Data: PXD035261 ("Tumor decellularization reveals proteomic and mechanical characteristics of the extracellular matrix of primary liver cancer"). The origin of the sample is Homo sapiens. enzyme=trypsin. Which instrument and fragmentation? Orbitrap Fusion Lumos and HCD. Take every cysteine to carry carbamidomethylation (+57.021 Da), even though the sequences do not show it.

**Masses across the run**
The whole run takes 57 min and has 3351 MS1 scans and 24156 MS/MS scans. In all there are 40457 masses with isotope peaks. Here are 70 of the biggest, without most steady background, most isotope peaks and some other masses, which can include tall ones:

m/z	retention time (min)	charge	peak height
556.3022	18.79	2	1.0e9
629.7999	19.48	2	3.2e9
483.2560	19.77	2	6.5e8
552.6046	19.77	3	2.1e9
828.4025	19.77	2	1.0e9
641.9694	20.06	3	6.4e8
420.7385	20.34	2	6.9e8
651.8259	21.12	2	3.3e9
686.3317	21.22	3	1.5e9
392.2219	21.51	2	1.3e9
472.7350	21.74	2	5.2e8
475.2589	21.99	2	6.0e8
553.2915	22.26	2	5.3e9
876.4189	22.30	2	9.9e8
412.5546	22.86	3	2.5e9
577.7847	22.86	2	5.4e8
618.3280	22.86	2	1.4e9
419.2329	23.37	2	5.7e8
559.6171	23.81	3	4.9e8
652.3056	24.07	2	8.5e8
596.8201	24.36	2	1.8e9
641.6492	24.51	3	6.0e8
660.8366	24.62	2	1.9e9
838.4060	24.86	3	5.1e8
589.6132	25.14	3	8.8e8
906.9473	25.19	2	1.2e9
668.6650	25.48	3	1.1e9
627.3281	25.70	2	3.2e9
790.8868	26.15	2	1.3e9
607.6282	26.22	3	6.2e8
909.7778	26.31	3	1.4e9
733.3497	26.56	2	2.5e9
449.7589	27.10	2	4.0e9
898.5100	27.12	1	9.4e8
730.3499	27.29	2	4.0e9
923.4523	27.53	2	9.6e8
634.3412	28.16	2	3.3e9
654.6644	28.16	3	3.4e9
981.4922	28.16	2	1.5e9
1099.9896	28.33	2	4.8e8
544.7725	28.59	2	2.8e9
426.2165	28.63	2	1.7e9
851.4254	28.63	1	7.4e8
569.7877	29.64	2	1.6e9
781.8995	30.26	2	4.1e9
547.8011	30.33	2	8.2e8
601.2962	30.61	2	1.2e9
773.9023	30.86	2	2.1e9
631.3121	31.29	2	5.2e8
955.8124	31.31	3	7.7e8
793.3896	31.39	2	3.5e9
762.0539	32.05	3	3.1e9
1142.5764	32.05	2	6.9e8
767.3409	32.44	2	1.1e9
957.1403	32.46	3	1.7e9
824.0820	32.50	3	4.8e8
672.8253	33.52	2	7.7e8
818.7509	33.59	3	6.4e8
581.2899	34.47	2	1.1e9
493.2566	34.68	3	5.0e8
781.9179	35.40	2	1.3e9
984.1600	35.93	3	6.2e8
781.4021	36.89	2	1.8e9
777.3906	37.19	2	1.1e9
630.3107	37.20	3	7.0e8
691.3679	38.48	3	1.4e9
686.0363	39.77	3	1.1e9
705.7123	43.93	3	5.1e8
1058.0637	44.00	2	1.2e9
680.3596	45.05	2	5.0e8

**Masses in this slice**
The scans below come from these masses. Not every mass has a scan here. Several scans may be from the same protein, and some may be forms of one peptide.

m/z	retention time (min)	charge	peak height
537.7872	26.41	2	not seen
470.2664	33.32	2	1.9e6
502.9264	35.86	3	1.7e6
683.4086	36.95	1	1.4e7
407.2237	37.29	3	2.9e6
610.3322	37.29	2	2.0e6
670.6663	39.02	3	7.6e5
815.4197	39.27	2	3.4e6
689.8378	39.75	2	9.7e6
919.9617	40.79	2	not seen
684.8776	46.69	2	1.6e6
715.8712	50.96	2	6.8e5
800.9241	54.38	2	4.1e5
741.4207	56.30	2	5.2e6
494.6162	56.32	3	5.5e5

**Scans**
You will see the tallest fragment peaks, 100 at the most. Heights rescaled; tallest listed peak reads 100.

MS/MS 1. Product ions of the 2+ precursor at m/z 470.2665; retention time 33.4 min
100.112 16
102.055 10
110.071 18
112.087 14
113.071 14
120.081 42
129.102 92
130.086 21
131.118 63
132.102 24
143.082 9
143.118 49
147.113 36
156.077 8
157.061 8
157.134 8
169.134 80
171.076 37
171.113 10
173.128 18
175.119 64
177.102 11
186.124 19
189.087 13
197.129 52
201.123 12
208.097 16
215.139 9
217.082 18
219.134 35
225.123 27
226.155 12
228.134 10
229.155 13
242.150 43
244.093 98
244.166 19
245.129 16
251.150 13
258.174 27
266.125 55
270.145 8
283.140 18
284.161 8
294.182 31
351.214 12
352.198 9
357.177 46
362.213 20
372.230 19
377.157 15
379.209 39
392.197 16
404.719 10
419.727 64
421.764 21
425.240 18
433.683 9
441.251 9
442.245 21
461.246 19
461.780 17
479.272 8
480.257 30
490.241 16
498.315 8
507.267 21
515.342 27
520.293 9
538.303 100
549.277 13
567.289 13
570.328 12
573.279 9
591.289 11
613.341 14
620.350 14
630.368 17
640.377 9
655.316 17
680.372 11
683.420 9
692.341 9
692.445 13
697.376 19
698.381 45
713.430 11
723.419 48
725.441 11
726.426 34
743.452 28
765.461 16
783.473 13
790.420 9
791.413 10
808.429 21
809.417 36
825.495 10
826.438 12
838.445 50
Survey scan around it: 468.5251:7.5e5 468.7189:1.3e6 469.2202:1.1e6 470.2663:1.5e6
Peak identities:
y(1) +I	132.102
y(2) +S	219.134
y(5) +HLT	570.328
y(7) +GA	698.381
y(8) +Q	826.438
b(2) +LQ	242.150
b(5) +GAH	507.267
b(6) +L	620.350
b(8) +TS	808.429
b(8) 2+	404.719
y(2)-H2O	201.123
y(7)-H2O	680.372
y(8)-NH3	809.417
b(2)-NH3	225.123
b(4)-H2O	352.198
b(5)-NH3	490.241
b(8)-H2O	790.420
a(5)	479.272
Imm-H	110.071
Sequences that fit:
1. LQGAHLTSI 99%

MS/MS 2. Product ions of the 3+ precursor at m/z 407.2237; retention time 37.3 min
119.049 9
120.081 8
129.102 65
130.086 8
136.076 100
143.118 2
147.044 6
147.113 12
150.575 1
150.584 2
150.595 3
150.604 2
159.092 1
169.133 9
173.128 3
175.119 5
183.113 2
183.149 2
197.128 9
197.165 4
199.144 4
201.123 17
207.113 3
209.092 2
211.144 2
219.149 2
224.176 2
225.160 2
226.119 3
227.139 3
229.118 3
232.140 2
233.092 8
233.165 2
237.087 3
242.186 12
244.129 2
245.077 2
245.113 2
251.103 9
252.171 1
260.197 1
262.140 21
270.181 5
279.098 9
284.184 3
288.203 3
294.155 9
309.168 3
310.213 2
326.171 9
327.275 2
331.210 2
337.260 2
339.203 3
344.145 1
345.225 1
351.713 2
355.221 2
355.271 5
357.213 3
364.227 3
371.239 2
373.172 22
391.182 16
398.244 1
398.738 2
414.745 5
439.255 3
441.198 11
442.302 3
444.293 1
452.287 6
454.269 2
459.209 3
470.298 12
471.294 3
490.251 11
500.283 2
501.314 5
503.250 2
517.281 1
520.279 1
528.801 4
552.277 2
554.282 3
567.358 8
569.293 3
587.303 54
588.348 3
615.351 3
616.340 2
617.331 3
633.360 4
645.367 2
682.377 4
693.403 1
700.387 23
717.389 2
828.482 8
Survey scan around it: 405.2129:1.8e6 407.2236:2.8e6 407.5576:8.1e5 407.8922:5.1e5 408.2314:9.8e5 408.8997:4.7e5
Peak identities:
y(1) +K	147.113
y(2) +D	262.140
y(3) +E	391.182
y(4) +V	490.251
y(5) +P	587.303
y(5) 2+	294.155
y(6) +L	700.387
y(7) +K	828.482
y(7) 2+	414.745
y(9) 2+ +DL	528.801
b(2) +YD	279.098
b(4) +LK	520.279
b(5) +L	633.360
y(1)-H2O	129.102
y(1)-NH3	130.086
y(2)-H2O	244.129
y(2)-NH3	245.113
y(3)-H2O	373.172
y(5)-H2O	569.293
y(6)-H2O	682.377
b(4)-NH3	503.250
b(5)-H2O	615.351
b(5)-NH3	616.340
a(2)	251.103
int PV-CO	169.133
int LP-CO	183.149
int PV	197.128
int DL-CO	201.123
int LP	211.144
int DL	229.118
int LK	242.186
int ED	245.077
int LPV	310.213
int PVE	326.171
int VED	344.145
int LKL	355.271
int DLK	357.213
int LPVE	439.255
int PVED	441.198
int DLKL	470.298
Imm-Y	136.076
Sequences that fit:
1. YDLKLPVEDK 99%

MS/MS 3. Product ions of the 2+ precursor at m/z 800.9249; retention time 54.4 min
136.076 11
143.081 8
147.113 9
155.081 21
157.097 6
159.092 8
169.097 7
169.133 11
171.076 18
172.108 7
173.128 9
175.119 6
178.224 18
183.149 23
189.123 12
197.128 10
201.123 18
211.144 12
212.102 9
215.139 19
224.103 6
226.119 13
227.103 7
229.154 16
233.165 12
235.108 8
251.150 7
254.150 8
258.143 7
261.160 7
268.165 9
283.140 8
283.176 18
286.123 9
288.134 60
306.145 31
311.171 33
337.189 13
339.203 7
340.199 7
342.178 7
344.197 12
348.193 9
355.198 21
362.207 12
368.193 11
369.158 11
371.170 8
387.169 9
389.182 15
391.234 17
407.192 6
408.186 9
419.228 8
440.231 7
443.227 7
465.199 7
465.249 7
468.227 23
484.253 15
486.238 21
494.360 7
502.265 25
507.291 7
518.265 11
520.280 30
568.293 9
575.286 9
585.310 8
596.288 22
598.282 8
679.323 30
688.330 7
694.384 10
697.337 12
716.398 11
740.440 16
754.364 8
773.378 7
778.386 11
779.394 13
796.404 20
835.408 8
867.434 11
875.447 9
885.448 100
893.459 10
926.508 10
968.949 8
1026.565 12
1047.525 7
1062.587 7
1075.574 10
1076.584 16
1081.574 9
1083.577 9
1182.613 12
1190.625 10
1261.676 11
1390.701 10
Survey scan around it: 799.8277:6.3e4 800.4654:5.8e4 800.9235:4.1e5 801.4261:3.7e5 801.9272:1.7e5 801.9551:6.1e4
Peak identities:
y(2) +VA	189.123
y(5) +PMT	518.265
y(6) +G	575.286
y(10)	885.448
y(12) +PV	1081.574
y(13) +T	1182.613
b(3) +ASF	306.145
b(4) +I	419.228
b(5) +T	520.280
b(7) +PV	716.398
b(11)	1026.565
b(12) +G	1083.577
y(10)-H2O	867.434
b(3)-H2O	288.134
b(5)-H2O	502.265
a(4)	391.234
int PGG	212.102
int VPG	254.150
int GPM	286.123
int VPGG	311.171
int FIT-H2O	344.197
int SFI	348.193
int FIT	362.207
int PGGVG	368.193
int GPMT	387.169
int PGGVGP	465.249
int PVPGGV	507.291
Sequences that fit:
1. ASFITPVPGGVGPMTVA 90%

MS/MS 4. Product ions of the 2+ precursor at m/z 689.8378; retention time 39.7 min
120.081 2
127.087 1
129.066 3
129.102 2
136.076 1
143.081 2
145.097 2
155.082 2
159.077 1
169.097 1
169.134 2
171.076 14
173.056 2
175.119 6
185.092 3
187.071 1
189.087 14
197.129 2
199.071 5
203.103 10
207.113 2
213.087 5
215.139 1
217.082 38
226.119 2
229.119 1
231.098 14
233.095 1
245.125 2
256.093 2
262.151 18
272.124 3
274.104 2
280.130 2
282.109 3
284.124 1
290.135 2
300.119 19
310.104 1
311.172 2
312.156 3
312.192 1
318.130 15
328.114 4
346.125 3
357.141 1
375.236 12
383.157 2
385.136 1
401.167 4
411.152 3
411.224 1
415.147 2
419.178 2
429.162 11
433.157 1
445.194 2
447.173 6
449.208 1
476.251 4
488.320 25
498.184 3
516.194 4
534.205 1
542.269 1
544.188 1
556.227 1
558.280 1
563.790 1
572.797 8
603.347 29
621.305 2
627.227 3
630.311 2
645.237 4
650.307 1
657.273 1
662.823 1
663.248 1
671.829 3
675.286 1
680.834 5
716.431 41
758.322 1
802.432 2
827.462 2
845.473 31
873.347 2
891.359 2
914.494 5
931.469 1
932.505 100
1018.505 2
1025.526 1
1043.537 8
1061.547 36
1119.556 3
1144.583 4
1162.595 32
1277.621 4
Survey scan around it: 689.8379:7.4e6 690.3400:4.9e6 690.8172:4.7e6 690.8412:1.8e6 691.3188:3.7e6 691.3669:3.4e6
Peak identities:
y(1) +R	175.119
y(2) +S	262.151
y(3) +I	375.236
y(4) +L	488.320
y(5) +D	603.347
y(6) +L	716.431
y(7) +E	845.473
y(8) +S	932.505
y(9) +E	1061.547
y(10) +T	1162.595
y(11) +D	1277.621
b(2) +TD	217.082
b(3) +T	318.130
b(4) +E	447.173
b(5) +S	534.205
b(6) +E	663.248
b(8) +LD	891.359
y(2)-NH3	245.125
y(7)-H2O	827.462
y(8)-H2O	914.494
y(9)-H2O	1043.537
y(10)-H2O	1144.583
y(10)-H2O 2+	572.797
y(11)-H2O 2+	630.311
b(2)-H2O	199.071
b(3)-H2O	300.119
b(4)-H2O	429.162
b(5)-H2O	516.194
b(6)-H2O	645.237
b(7)-H2O	758.322
b(8)-H2O	873.347
a(2)	189.087
a(3)	290.135
a(4)	419.178
parent-H2O 2+	680.834
int TE-CO	203.103
int TE-H2O	213.087
int LD	229.119
int TE	231.098
int DTE-H2O	328.114
int DTE	346.125
int DTES	433.157
int SELD	445.194
Sequences that fit:
1. TDTESELDLISR 99%

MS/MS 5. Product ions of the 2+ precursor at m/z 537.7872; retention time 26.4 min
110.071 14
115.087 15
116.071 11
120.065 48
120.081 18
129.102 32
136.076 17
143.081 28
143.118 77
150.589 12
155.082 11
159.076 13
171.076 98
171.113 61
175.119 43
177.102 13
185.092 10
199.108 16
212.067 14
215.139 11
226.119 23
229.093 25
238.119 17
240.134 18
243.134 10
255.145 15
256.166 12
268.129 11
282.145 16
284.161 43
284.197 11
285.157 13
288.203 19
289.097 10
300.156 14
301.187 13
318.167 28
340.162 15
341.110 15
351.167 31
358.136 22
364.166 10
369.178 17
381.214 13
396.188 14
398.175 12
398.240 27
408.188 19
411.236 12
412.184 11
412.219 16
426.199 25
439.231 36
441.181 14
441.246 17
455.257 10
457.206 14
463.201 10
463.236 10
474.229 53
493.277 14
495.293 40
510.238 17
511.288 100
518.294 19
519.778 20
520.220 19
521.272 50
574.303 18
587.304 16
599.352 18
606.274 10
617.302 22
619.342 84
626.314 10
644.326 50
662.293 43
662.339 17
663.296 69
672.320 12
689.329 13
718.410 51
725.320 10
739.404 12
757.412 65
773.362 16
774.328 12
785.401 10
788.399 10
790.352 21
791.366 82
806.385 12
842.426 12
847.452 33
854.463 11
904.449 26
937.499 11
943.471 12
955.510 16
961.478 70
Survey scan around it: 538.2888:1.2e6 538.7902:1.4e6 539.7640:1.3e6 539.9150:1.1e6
Peak identities:
y(1) +T	120.065
y(3) +PT	318.167
y(6) +KTD	662.339
y(7) +E	791.366
y(7) 2+	396.188
y(8) +I	904.449
y(9) +G	961.478
b(2) +LG	171.113
b(3) +I	284.197
b(7)	757.412
b(8) +P	854.463
b(9) +T	955.510
y(3)-H2O	300.156
y(6)-H2O	644.326
y(7)-H2O	773.362
y(9)-H2O	943.471
b(7)-H2O	739.404
b(9)-H2O	937.499
a(2)	143.118
Sequences that fit:
1. LGIEKTDPTT 99%

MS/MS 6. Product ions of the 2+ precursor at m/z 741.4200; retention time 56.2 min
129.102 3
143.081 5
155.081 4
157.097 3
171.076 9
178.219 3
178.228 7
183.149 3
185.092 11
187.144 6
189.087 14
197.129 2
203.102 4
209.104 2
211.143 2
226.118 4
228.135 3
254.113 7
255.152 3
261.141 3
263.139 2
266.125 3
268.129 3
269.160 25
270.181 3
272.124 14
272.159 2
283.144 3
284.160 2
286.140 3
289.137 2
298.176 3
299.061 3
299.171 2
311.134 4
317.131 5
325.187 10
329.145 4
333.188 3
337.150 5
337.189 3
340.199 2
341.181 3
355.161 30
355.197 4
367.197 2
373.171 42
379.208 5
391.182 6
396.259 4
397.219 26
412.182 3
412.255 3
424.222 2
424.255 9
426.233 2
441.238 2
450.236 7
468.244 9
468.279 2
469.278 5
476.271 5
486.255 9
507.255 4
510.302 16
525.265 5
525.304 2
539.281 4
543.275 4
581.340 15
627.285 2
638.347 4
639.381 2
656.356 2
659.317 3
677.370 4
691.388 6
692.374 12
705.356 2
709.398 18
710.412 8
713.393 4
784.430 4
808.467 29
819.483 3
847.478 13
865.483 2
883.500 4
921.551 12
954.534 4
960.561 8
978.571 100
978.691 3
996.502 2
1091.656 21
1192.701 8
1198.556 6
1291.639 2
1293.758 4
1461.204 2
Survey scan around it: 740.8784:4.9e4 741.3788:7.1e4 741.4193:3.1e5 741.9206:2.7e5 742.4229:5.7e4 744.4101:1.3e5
Peak identities:
y(2) +HL	269.160
y(3) +A	340.199
y(4) +G	397.219
y(5) +L	510.302
y(6) +A	581.340
y(7) +Q	709.398
y(8) +V	808.467
y(9) +L	921.551
y(10) +G	978.571
y(11) +I	1091.656
y(12) +T	1192.701
y(13) +T	1293.758
b(2) +ST	189.087
b(4) +TT	391.182
y(4)-H2O	379.208
y(7)-NH3	692.374
b(2)-H2O	171.076
b(3)-H2O	272.124
b(4)-H2O	373.171
b(5)-H2O	486.255
b(6)-H2O	543.275
b(7)-H2O	656.356
int TT-H2O	185.092
int TT	203.102
int AH	209.104
int VQ	228.135
int GAH	266.125
int GLV	270.181
int TIG	272.159
int VQA	299.171
int LVQA	412.255
Sequences that fit:
1. STTTIGLVQALGAHL 99%

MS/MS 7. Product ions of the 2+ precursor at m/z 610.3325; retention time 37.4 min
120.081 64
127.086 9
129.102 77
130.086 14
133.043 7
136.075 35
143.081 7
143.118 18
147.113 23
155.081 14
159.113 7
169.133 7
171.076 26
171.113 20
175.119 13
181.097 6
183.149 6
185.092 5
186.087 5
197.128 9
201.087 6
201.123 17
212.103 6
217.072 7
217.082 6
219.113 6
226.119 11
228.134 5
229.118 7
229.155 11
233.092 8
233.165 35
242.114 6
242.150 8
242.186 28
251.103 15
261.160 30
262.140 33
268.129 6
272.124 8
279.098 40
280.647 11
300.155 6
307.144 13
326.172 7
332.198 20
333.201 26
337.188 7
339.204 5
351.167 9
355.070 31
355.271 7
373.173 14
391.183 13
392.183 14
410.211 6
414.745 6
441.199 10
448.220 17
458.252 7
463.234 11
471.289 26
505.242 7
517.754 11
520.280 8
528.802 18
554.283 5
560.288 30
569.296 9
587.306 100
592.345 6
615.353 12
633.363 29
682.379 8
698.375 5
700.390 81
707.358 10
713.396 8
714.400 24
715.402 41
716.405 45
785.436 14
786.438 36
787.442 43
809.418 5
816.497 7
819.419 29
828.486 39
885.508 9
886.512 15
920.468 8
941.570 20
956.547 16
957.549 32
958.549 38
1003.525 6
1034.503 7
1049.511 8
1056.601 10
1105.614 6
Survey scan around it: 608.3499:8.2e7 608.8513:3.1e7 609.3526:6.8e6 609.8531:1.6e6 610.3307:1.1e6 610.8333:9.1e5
Same neutral mass as scan 2, in a different charge state and at about the same time. Recurring here: that scan's y(1), y(2), y(3), y(5), y(6), y(7), y(7) 2+ and y(9) 2+.
Peak identities:
y(1) +K	147.113
y(2) +D	262.140
y(3) +E	391.183
y(5) +PV	587.306
y(6) +L	700.390
y(7) +K	828.486
y(7) 2+	414.745
y(8) +L	941.570
y(8) 2+	471.289
y(9) +D	1056.601
y(9) 2+	528.802
b(2) +YD	279.098
b(3) +L	392.183
b(4) +K	520.280
b(5) +L	633.363
y(1)-H2O	129.102
y(1)-NH3	130.086
y(3)-H2O	373.173
y(5)-H2O	569.296
y(6)-H2O	682.379
b(5)-H2O	615.353
b(6)-NH3	713.396
a(2)	251.103
int PVE	326.172
int LKL	355.271
int PVED	441.199
Imm-Y	136.075
Sequences that fit:
1. YDLKLPVEDK 99%

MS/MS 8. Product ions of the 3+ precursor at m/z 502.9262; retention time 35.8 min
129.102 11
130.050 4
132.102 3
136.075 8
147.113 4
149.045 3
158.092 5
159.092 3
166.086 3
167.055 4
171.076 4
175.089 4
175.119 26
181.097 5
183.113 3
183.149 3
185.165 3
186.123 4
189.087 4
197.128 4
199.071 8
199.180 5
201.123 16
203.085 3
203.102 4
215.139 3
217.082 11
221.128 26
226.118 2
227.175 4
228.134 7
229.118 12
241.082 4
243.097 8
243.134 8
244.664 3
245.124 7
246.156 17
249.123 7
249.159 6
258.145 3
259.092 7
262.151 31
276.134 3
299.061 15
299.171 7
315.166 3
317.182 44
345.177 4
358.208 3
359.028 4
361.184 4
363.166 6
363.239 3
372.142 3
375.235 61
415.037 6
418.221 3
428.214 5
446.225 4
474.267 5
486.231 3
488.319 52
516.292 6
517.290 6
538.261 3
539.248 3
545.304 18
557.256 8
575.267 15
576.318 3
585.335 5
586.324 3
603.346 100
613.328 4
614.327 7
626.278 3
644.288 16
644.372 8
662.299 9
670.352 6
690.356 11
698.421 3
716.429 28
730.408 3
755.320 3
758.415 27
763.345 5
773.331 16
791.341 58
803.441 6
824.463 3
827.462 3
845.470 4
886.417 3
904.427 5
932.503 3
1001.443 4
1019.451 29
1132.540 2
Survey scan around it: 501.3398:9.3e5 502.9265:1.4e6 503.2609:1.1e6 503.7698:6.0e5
Compared with scan 4, the neutral mass is about 128.10 Da heavier. The peaks in common include that scan's y(1), y(2), y(3), y(4), y(5), y(6), y(7) and y(8). Shifted by that mass: scan 4's b(2) to 345.177 (b(3) here), b(3) to 446.225 (b(4) here), b(4) to 575.267 (b(5) here), b(5) to 662.299 (b(6) here), b(6) to 791.341 (b(7) here).
Peak identities:
y(1) +R	175.119
y(2) +S	262.151
y(3) +I	375.235
y(4) +L	488.319
y(4) 2+	244.664
y(5) +D	603.346
y(6) +L	716.429
y(7) +E	845.470
y(8) +S	932.503
b(3) +KTD	345.177
b(4) +T	446.225
b(5) +E	575.267
b(6) +S	662.299
b(7) +E	791.341
b(8) +L	904.427
b(9) +D	1019.451
b(10) +L	1132.540
y(1)-NH3	158.092
y(2)-NH3	245.124
y(3)-NH3	358.208
y(5)-H2O	585.335
y(5)-NH3	586.324
y(6)-H2O	698.421
y(7)-H2O	827.462
b(4)-H2O	428.214
b(5)-H2O	557.256
b(6)-H2O	644.288
b(7)-H2O	773.331
b(8)-H2O	886.417
b(9)-H2O	1001.443
a(3)	317.182
a(7)	763.345
int IS-H2O	183.113
int TD-CO	189.087
int TD-H2O	199.071
int LI-CO	199.180
int IS	201.123
int EL-CO	215.139
int TD	217.082
int LI	227.175
int LD	229.118
int EL	243.134
Sequences that fit:
1. KTDTESELDLISR 99%

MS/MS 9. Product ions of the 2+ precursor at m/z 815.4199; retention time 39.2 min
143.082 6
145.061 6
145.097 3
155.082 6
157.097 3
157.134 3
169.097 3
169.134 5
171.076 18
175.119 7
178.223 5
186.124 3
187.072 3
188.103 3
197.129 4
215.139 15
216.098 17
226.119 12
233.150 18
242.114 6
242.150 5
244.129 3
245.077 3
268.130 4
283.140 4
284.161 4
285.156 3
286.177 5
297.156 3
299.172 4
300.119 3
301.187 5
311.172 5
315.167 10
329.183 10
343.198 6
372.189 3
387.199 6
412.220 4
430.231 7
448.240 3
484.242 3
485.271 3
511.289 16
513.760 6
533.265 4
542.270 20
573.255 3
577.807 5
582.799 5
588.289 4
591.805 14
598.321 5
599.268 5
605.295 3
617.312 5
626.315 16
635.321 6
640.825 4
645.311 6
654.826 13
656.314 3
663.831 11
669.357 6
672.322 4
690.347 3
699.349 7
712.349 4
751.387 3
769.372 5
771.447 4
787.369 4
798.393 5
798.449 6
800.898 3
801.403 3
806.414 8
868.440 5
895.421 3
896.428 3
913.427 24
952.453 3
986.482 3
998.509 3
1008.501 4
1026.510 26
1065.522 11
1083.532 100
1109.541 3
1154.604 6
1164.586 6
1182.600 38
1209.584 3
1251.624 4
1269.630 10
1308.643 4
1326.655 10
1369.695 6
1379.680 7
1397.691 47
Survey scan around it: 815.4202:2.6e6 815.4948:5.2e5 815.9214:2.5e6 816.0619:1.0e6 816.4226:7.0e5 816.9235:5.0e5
Peak identities:
y(2) +LT	233.150
y(5) +SGA	448.240
b(2) +KG	186.124
b(3) +E	315.167
b(4) +P	412.220
b(5) +V	511.289
b(6) +S	598.321
b(7) +A	669.357
b(8) +E	798.393
b(9) +D	913.427
b(10) +L	1026.510
b(10) 2+	513.760
b(11) +G	1083.532
b(11) 2+	542.270
b(12) +V	1182.600
b(12) 2+	591.805
b(13) +S	1269.630
b(13) 2+	635.321
b(14) +G	1326.655
b(14) 2+	663.831
b(15) +A	1397.691
b(15) 2+	699.349
y(2)-H2O	215.139
y(3)-H2O	286.177
y(4)-H2O	343.198
y(5)-H2O	430.231
b(2)-NH3	169.097
b(3)-H2O	297.156
b(9)-H2O	895.421
b(10)-H2O	1008.501
b(11)-H2O	1065.522
b(11)-H2O 2+	533.265
b(12)-H2O	1164.586
b(12)-H2O 2+	582.799
b(13)-H2O	1251.624
b(13)-H2O 2+	626.315
b(14)-H2O	1308.643
b(14)-H2O 2+	654.826
b(15)-H2O	1379.680
b(15)-H2O 2+	690.347
a(12)	1154.604
a(15)	1369.695
parent-H2O 2+	806.414
int SG	145.061
int GV	157.097
int PV-CO	169.134
int GE	187.072
int PV	197.129
int SGA	216.098
int GVS-H2O	226.119
int GAL	242.150
int GVS	244.129
int ED	245.077
int PVS	284.161
int SGAL	329.183
int PVSAE	484.242
int PVSAED	599.268
b(9)-H2O M+1	896.428
Sequences that fit:
1. KGEPVSAEDLGVSGALT 99%

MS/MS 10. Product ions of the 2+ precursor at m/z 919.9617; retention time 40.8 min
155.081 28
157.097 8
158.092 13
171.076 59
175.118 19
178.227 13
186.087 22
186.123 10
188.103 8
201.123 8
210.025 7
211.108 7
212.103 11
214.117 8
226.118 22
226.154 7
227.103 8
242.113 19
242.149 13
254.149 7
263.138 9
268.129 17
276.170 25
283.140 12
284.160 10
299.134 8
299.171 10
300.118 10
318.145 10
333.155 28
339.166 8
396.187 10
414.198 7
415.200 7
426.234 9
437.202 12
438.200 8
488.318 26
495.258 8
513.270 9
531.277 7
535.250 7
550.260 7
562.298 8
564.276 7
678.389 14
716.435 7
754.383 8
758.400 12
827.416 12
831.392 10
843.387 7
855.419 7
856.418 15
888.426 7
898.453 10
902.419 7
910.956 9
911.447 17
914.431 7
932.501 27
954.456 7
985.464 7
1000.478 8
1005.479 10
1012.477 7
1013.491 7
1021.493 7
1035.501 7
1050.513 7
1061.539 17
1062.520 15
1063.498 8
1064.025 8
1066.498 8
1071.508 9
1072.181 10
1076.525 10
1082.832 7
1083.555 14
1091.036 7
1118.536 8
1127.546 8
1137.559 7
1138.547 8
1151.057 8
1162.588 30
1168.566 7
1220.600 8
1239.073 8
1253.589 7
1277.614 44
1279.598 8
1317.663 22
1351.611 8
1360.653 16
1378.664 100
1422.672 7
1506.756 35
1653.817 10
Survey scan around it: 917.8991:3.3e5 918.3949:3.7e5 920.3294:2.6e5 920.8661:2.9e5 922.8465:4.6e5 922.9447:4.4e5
Compared with scan 8, this peptide measures about 332.15 Da heavier. The peaks in common include that scan's y(1), y(4), y(6) and y(8). Shifted by that mass: that scan's b(9) to 1351.611 (b(12) here).
Peak identities:
y(1) +R	175.118
y(4) +LIS	488.318
y(6) +LD	716.435
y(8) +SE	932.501
y(9) +E	1061.539
y(9) 2+	531.277
y(10) +T	1162.588
y(11) +D	1277.614
y(12) +T	1378.664
y(13) +K	1506.756
y(14) +F	1653.817
y(14) 2+	827.416
b(2) +NA	186.087
b(3) +F	333.155
b(5) +KT	562.298
b(12)	1351.611
y(12)-H2O	1360.653
a(2)	158.092
parent-H2O 2+	910.956
parent-NH3 2+	911.447
Sequences that fit:
1. NAFKTDTESELDLISR 99%

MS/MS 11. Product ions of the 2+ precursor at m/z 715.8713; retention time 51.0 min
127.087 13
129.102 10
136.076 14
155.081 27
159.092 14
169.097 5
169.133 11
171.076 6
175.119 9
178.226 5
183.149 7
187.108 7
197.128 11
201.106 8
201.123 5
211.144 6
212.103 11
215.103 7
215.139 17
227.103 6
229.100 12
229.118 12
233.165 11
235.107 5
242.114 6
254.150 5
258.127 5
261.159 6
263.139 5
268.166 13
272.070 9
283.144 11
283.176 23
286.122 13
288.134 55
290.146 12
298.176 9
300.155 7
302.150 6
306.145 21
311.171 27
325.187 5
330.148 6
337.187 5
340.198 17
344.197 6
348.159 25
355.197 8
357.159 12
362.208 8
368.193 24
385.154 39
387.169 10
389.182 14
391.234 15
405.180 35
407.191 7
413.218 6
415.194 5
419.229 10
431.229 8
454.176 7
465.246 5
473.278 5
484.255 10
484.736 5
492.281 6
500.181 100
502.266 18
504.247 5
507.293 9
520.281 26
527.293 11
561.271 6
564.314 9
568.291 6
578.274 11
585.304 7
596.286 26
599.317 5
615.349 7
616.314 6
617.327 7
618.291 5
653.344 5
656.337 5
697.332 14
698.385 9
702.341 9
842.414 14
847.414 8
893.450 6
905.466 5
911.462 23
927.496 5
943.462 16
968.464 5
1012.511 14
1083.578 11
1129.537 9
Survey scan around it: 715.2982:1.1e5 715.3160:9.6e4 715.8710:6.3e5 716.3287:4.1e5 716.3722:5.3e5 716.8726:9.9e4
Relative to scan 3, this peptide measures about 170.11 Da lighter. Shared peaks include that scan's b(3), b(4), b(5) and b(12). Shifted by that mass: that scan's y(5) to 348.159 (y(3) here), y(6) to 405.180 (y(4) here), y(12) to 911.462 (y(10) here), y(13) to 1012.511 (y(11) here).
Peak identities:
y(3) +PMT	348.159
y(4) +G	405.180
y(5) +V	504.247
y(6) +G	561.271
y(7) +G	618.291
y(10) +PVP	911.462
y(11) +T	1012.511
b(3) +ASF	306.145
b(4) +I	419.229
b(5) +T	520.281
b(6) +P	617.327
b(10)	927.496
b(12) +VG	1083.578
y(3)-H2O	330.148
y(4)-H2O	387.169
y(8)-H2O	697.332
y(10)-H2O	893.450
b(3)-H2O	288.134
b(5)-H2O	502.266
b(6)-H2O	599.317
b(7)-H2O	698.385
a(4)	391.234
a(5)	492.281
int PGG	212.103
int VPG	254.150
int GPM	286.122
int TPV	298.176
int VPGG	311.171
int FIT-H2O	344.197
int FIT	362.208
int PGGVG	368.193
int PGGVGP	465.246
int PVPGGV	507.293
Sequences that fit:
1. ASFITPVPGGVGPMT 99%

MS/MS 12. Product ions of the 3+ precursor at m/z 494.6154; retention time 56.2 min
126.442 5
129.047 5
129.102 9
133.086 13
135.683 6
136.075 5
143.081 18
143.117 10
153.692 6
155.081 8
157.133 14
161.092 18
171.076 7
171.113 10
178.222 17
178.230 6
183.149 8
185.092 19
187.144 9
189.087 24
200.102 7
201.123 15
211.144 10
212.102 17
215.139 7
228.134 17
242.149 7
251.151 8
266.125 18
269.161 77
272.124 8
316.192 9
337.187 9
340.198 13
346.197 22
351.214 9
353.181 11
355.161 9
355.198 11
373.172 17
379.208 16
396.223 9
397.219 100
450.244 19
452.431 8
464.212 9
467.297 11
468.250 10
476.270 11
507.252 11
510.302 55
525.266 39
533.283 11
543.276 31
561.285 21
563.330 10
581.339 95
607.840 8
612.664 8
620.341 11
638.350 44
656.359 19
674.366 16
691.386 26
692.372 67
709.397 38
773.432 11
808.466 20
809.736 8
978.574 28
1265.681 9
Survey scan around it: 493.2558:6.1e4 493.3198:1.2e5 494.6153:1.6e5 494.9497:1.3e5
The same neutral mass as scan 6, at another charge and at about the same time. Recurring here: that scan's y(2), y(3), y(4), y(5), y(6), y(7), y(8) and y(10).
Peak identities:
y(2) +HL	269.161
y(3) +A	340.198
y(4) +G	397.219
y(5) +L	510.302
y(6) +A	581.339
y(7) +Q	709.397
y(8) +V	808.466
y(10) +GL	978.574
b(2) +ST	189.087
b(6)	561.285
b(7) +L	674.366
b(8) +V	773.432
y(2)-H2O	251.151
y(4)-H2O	379.208
y(7)-NH3	692.372
y(8)-NH3 2+	396.223
b(2)-H2O	171.076
b(3)-H2O	272.124
b(4)-H2O	373.172
b(6)-H2O	543.276
b(7)-H2O	656.359
a(2)	161.092
int IG-CO	143.117
int IG	171.113
int TI-CO	187.144
int QA	200.102
int TI	215.139
int VQ	228.134
int ALG	242.149
int GAH	266.125
Sequences that fit:
1. STTTIGLVQALGAHL 99%

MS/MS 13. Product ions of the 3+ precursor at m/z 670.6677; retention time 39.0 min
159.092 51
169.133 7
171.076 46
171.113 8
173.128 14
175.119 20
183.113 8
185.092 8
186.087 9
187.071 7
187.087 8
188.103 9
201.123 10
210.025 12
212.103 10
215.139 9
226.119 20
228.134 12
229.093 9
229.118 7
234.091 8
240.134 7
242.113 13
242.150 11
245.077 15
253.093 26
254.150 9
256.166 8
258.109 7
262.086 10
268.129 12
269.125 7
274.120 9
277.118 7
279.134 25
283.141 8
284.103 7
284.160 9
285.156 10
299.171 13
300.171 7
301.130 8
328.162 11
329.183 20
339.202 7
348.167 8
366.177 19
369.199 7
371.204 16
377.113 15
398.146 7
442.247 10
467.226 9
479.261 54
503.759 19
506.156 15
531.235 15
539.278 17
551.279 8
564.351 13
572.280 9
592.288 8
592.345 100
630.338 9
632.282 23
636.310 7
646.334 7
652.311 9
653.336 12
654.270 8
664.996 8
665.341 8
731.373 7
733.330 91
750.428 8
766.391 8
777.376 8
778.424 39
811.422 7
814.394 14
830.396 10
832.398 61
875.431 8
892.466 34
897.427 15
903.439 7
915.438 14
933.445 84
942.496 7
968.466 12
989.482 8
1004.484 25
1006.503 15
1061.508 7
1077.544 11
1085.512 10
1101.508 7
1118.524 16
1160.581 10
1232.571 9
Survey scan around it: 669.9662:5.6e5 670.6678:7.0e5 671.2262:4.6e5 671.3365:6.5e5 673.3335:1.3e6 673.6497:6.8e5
Peak identities:
y(3) +HSK	371.204
y(4) +C	531.235
y(5) +T	632.282
y(6) +T	733.330
y(7) +V	832.398
y(8) +T	933.445
y(8) 2+	467.226
y(9) +A	1004.484
y(10) +N	1118.524
y(11) +N	1232.571
b(2) +HD	253.093
b(3) +L	366.177
b(4) +L	479.261
b(4) 2+	240.134
b(5) +L	592.345
b(6) +W	778.424
b(7) +N	892.466
b(8) +N	1006.503
b(8) 2+	503.759
b(9) +A	1077.544
b(9) 2+	539.278
y(7)-H2O	814.394
y(8)-H2O	915.438
y(10)-NH3	1101.508
b(3)-H2O	348.167
b(8)-NH3	989.482
b(10)-H2O	1160.581
b(13)-H2O 2+	731.373
a(5)	564.351
a(6)	750.428
parent-NH3 3+	664.996
int TV-CO	173.128
int TV-H2O	183.113
int NA	186.087
int TV	201.123
int NN	229.093
int DL	229.118
int TC-CO	234.091
int TC	262.086
int LW	300.171
int WN	301.130
Imm-W	159.092
Sequences that fit:
1. HDLLLWNNATVTTCHSK 99%

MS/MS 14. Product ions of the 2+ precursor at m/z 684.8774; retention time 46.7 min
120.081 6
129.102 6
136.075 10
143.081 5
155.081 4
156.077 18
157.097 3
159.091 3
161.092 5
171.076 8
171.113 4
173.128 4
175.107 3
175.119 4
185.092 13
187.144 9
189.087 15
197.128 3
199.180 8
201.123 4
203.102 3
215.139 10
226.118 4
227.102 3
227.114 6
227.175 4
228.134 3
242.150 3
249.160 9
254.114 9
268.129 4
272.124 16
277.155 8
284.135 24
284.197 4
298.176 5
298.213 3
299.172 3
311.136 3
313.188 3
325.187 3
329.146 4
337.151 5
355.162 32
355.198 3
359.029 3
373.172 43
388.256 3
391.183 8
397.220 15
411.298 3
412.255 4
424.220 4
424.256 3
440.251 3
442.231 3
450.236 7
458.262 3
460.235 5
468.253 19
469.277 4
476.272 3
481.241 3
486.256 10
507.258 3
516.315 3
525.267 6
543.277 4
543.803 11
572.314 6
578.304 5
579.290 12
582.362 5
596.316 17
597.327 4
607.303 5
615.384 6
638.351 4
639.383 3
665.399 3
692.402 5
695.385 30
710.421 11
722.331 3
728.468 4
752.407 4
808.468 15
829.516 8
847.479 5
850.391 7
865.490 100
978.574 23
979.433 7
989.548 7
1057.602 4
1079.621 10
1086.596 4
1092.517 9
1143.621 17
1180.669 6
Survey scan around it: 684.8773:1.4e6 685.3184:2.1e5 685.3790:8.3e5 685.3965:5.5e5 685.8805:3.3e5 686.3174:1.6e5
Compared with scan 12, the neutral mass is about 113.08 Da lighter. Shared peaks include that scan's b(2). Shifted by that mass: scan 12's y(2) to 156.077 (y(1) here), y(3) to 227.114 (y(2) here), y(4) to 284.135 (y(3) here), y(5) to 397.220 (y(4) here), y(6) to 468.253 (y(5) here).
Peak identities:
y(1) +H	156.077
y(2) +A	227.114
y(3) +G	284.135
y(4) +L	397.220
y(5) +A	468.253
y(6) +Q	596.316
y(7) +V	695.385
y(8) +L	808.468
y(9) +G	865.490
y(10) +I	978.574
y(11) +T	1079.621
y(12) +T	1180.669
b(2) +ST	189.087
b(4) +TT	391.183
y(6)-NH3	579.290
b(2)-H2O	171.076
b(3)-H2O	272.124
b(4)-H2O	373.172
b(5)-H2O	486.256
b(6)-H2O	543.277
a(2)	161.092
int IG	171.113
int TT-CO	175.107
int TT-H2O	185.092
int TI-CO	187.144
int TI-H2O	197.128
int TT	203.102
int TI	215.139
int VQ	228.134
int ALG	242.150
int IGL	284.197
int VQA	299.172
int QAL	313.188
int LVQA	412.255
Sequences that fit:
1. STTTIGLVQALGAH 99%

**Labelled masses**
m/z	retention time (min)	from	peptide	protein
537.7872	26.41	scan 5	LGIEKTDPTT	MTHFD1
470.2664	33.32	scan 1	LQGAHLTSI	VCAN
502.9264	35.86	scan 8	KTDTESELDLISR	MTHFD1
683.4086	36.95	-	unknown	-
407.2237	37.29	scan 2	YDLKLPVEDK	MTHFD1
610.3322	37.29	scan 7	YDLKLPVEDK	MTHFD1
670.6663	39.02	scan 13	HDLLLWNNATVTTCHSK	MTHFD1
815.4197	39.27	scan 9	KGEPVSAEDLGVSGALT	MTHFD1
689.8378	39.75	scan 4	TDTESELDLISR	MTHFD1
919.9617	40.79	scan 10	NAFKTDTESELDLISR	MTHFD1
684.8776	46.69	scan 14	STTTIGLVQALGAH	MTHFD1
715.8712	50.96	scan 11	ASFITPVPGGVGPMT	MTHFD1
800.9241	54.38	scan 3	ASFITPVPGGVGPMTVA	MTHFD1
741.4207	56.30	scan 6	STTTIGLVQALGAHL	MTHFD1
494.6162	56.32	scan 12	STTTIGLVQALGAHL	MTHFD1

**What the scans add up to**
- Scans 2, 3, 4, 5, 6, 7, 8, 9, 10, 11, 12, 13 and 14: 11 peptides of C-1-tetrahydrofolate synthase, cytoplasmic (MTHFD1, P11586). These scans cover residues 182-198, 265-281, 387-401, 500-509, 596-612, 757-772 and 816-825 of its 935 residues.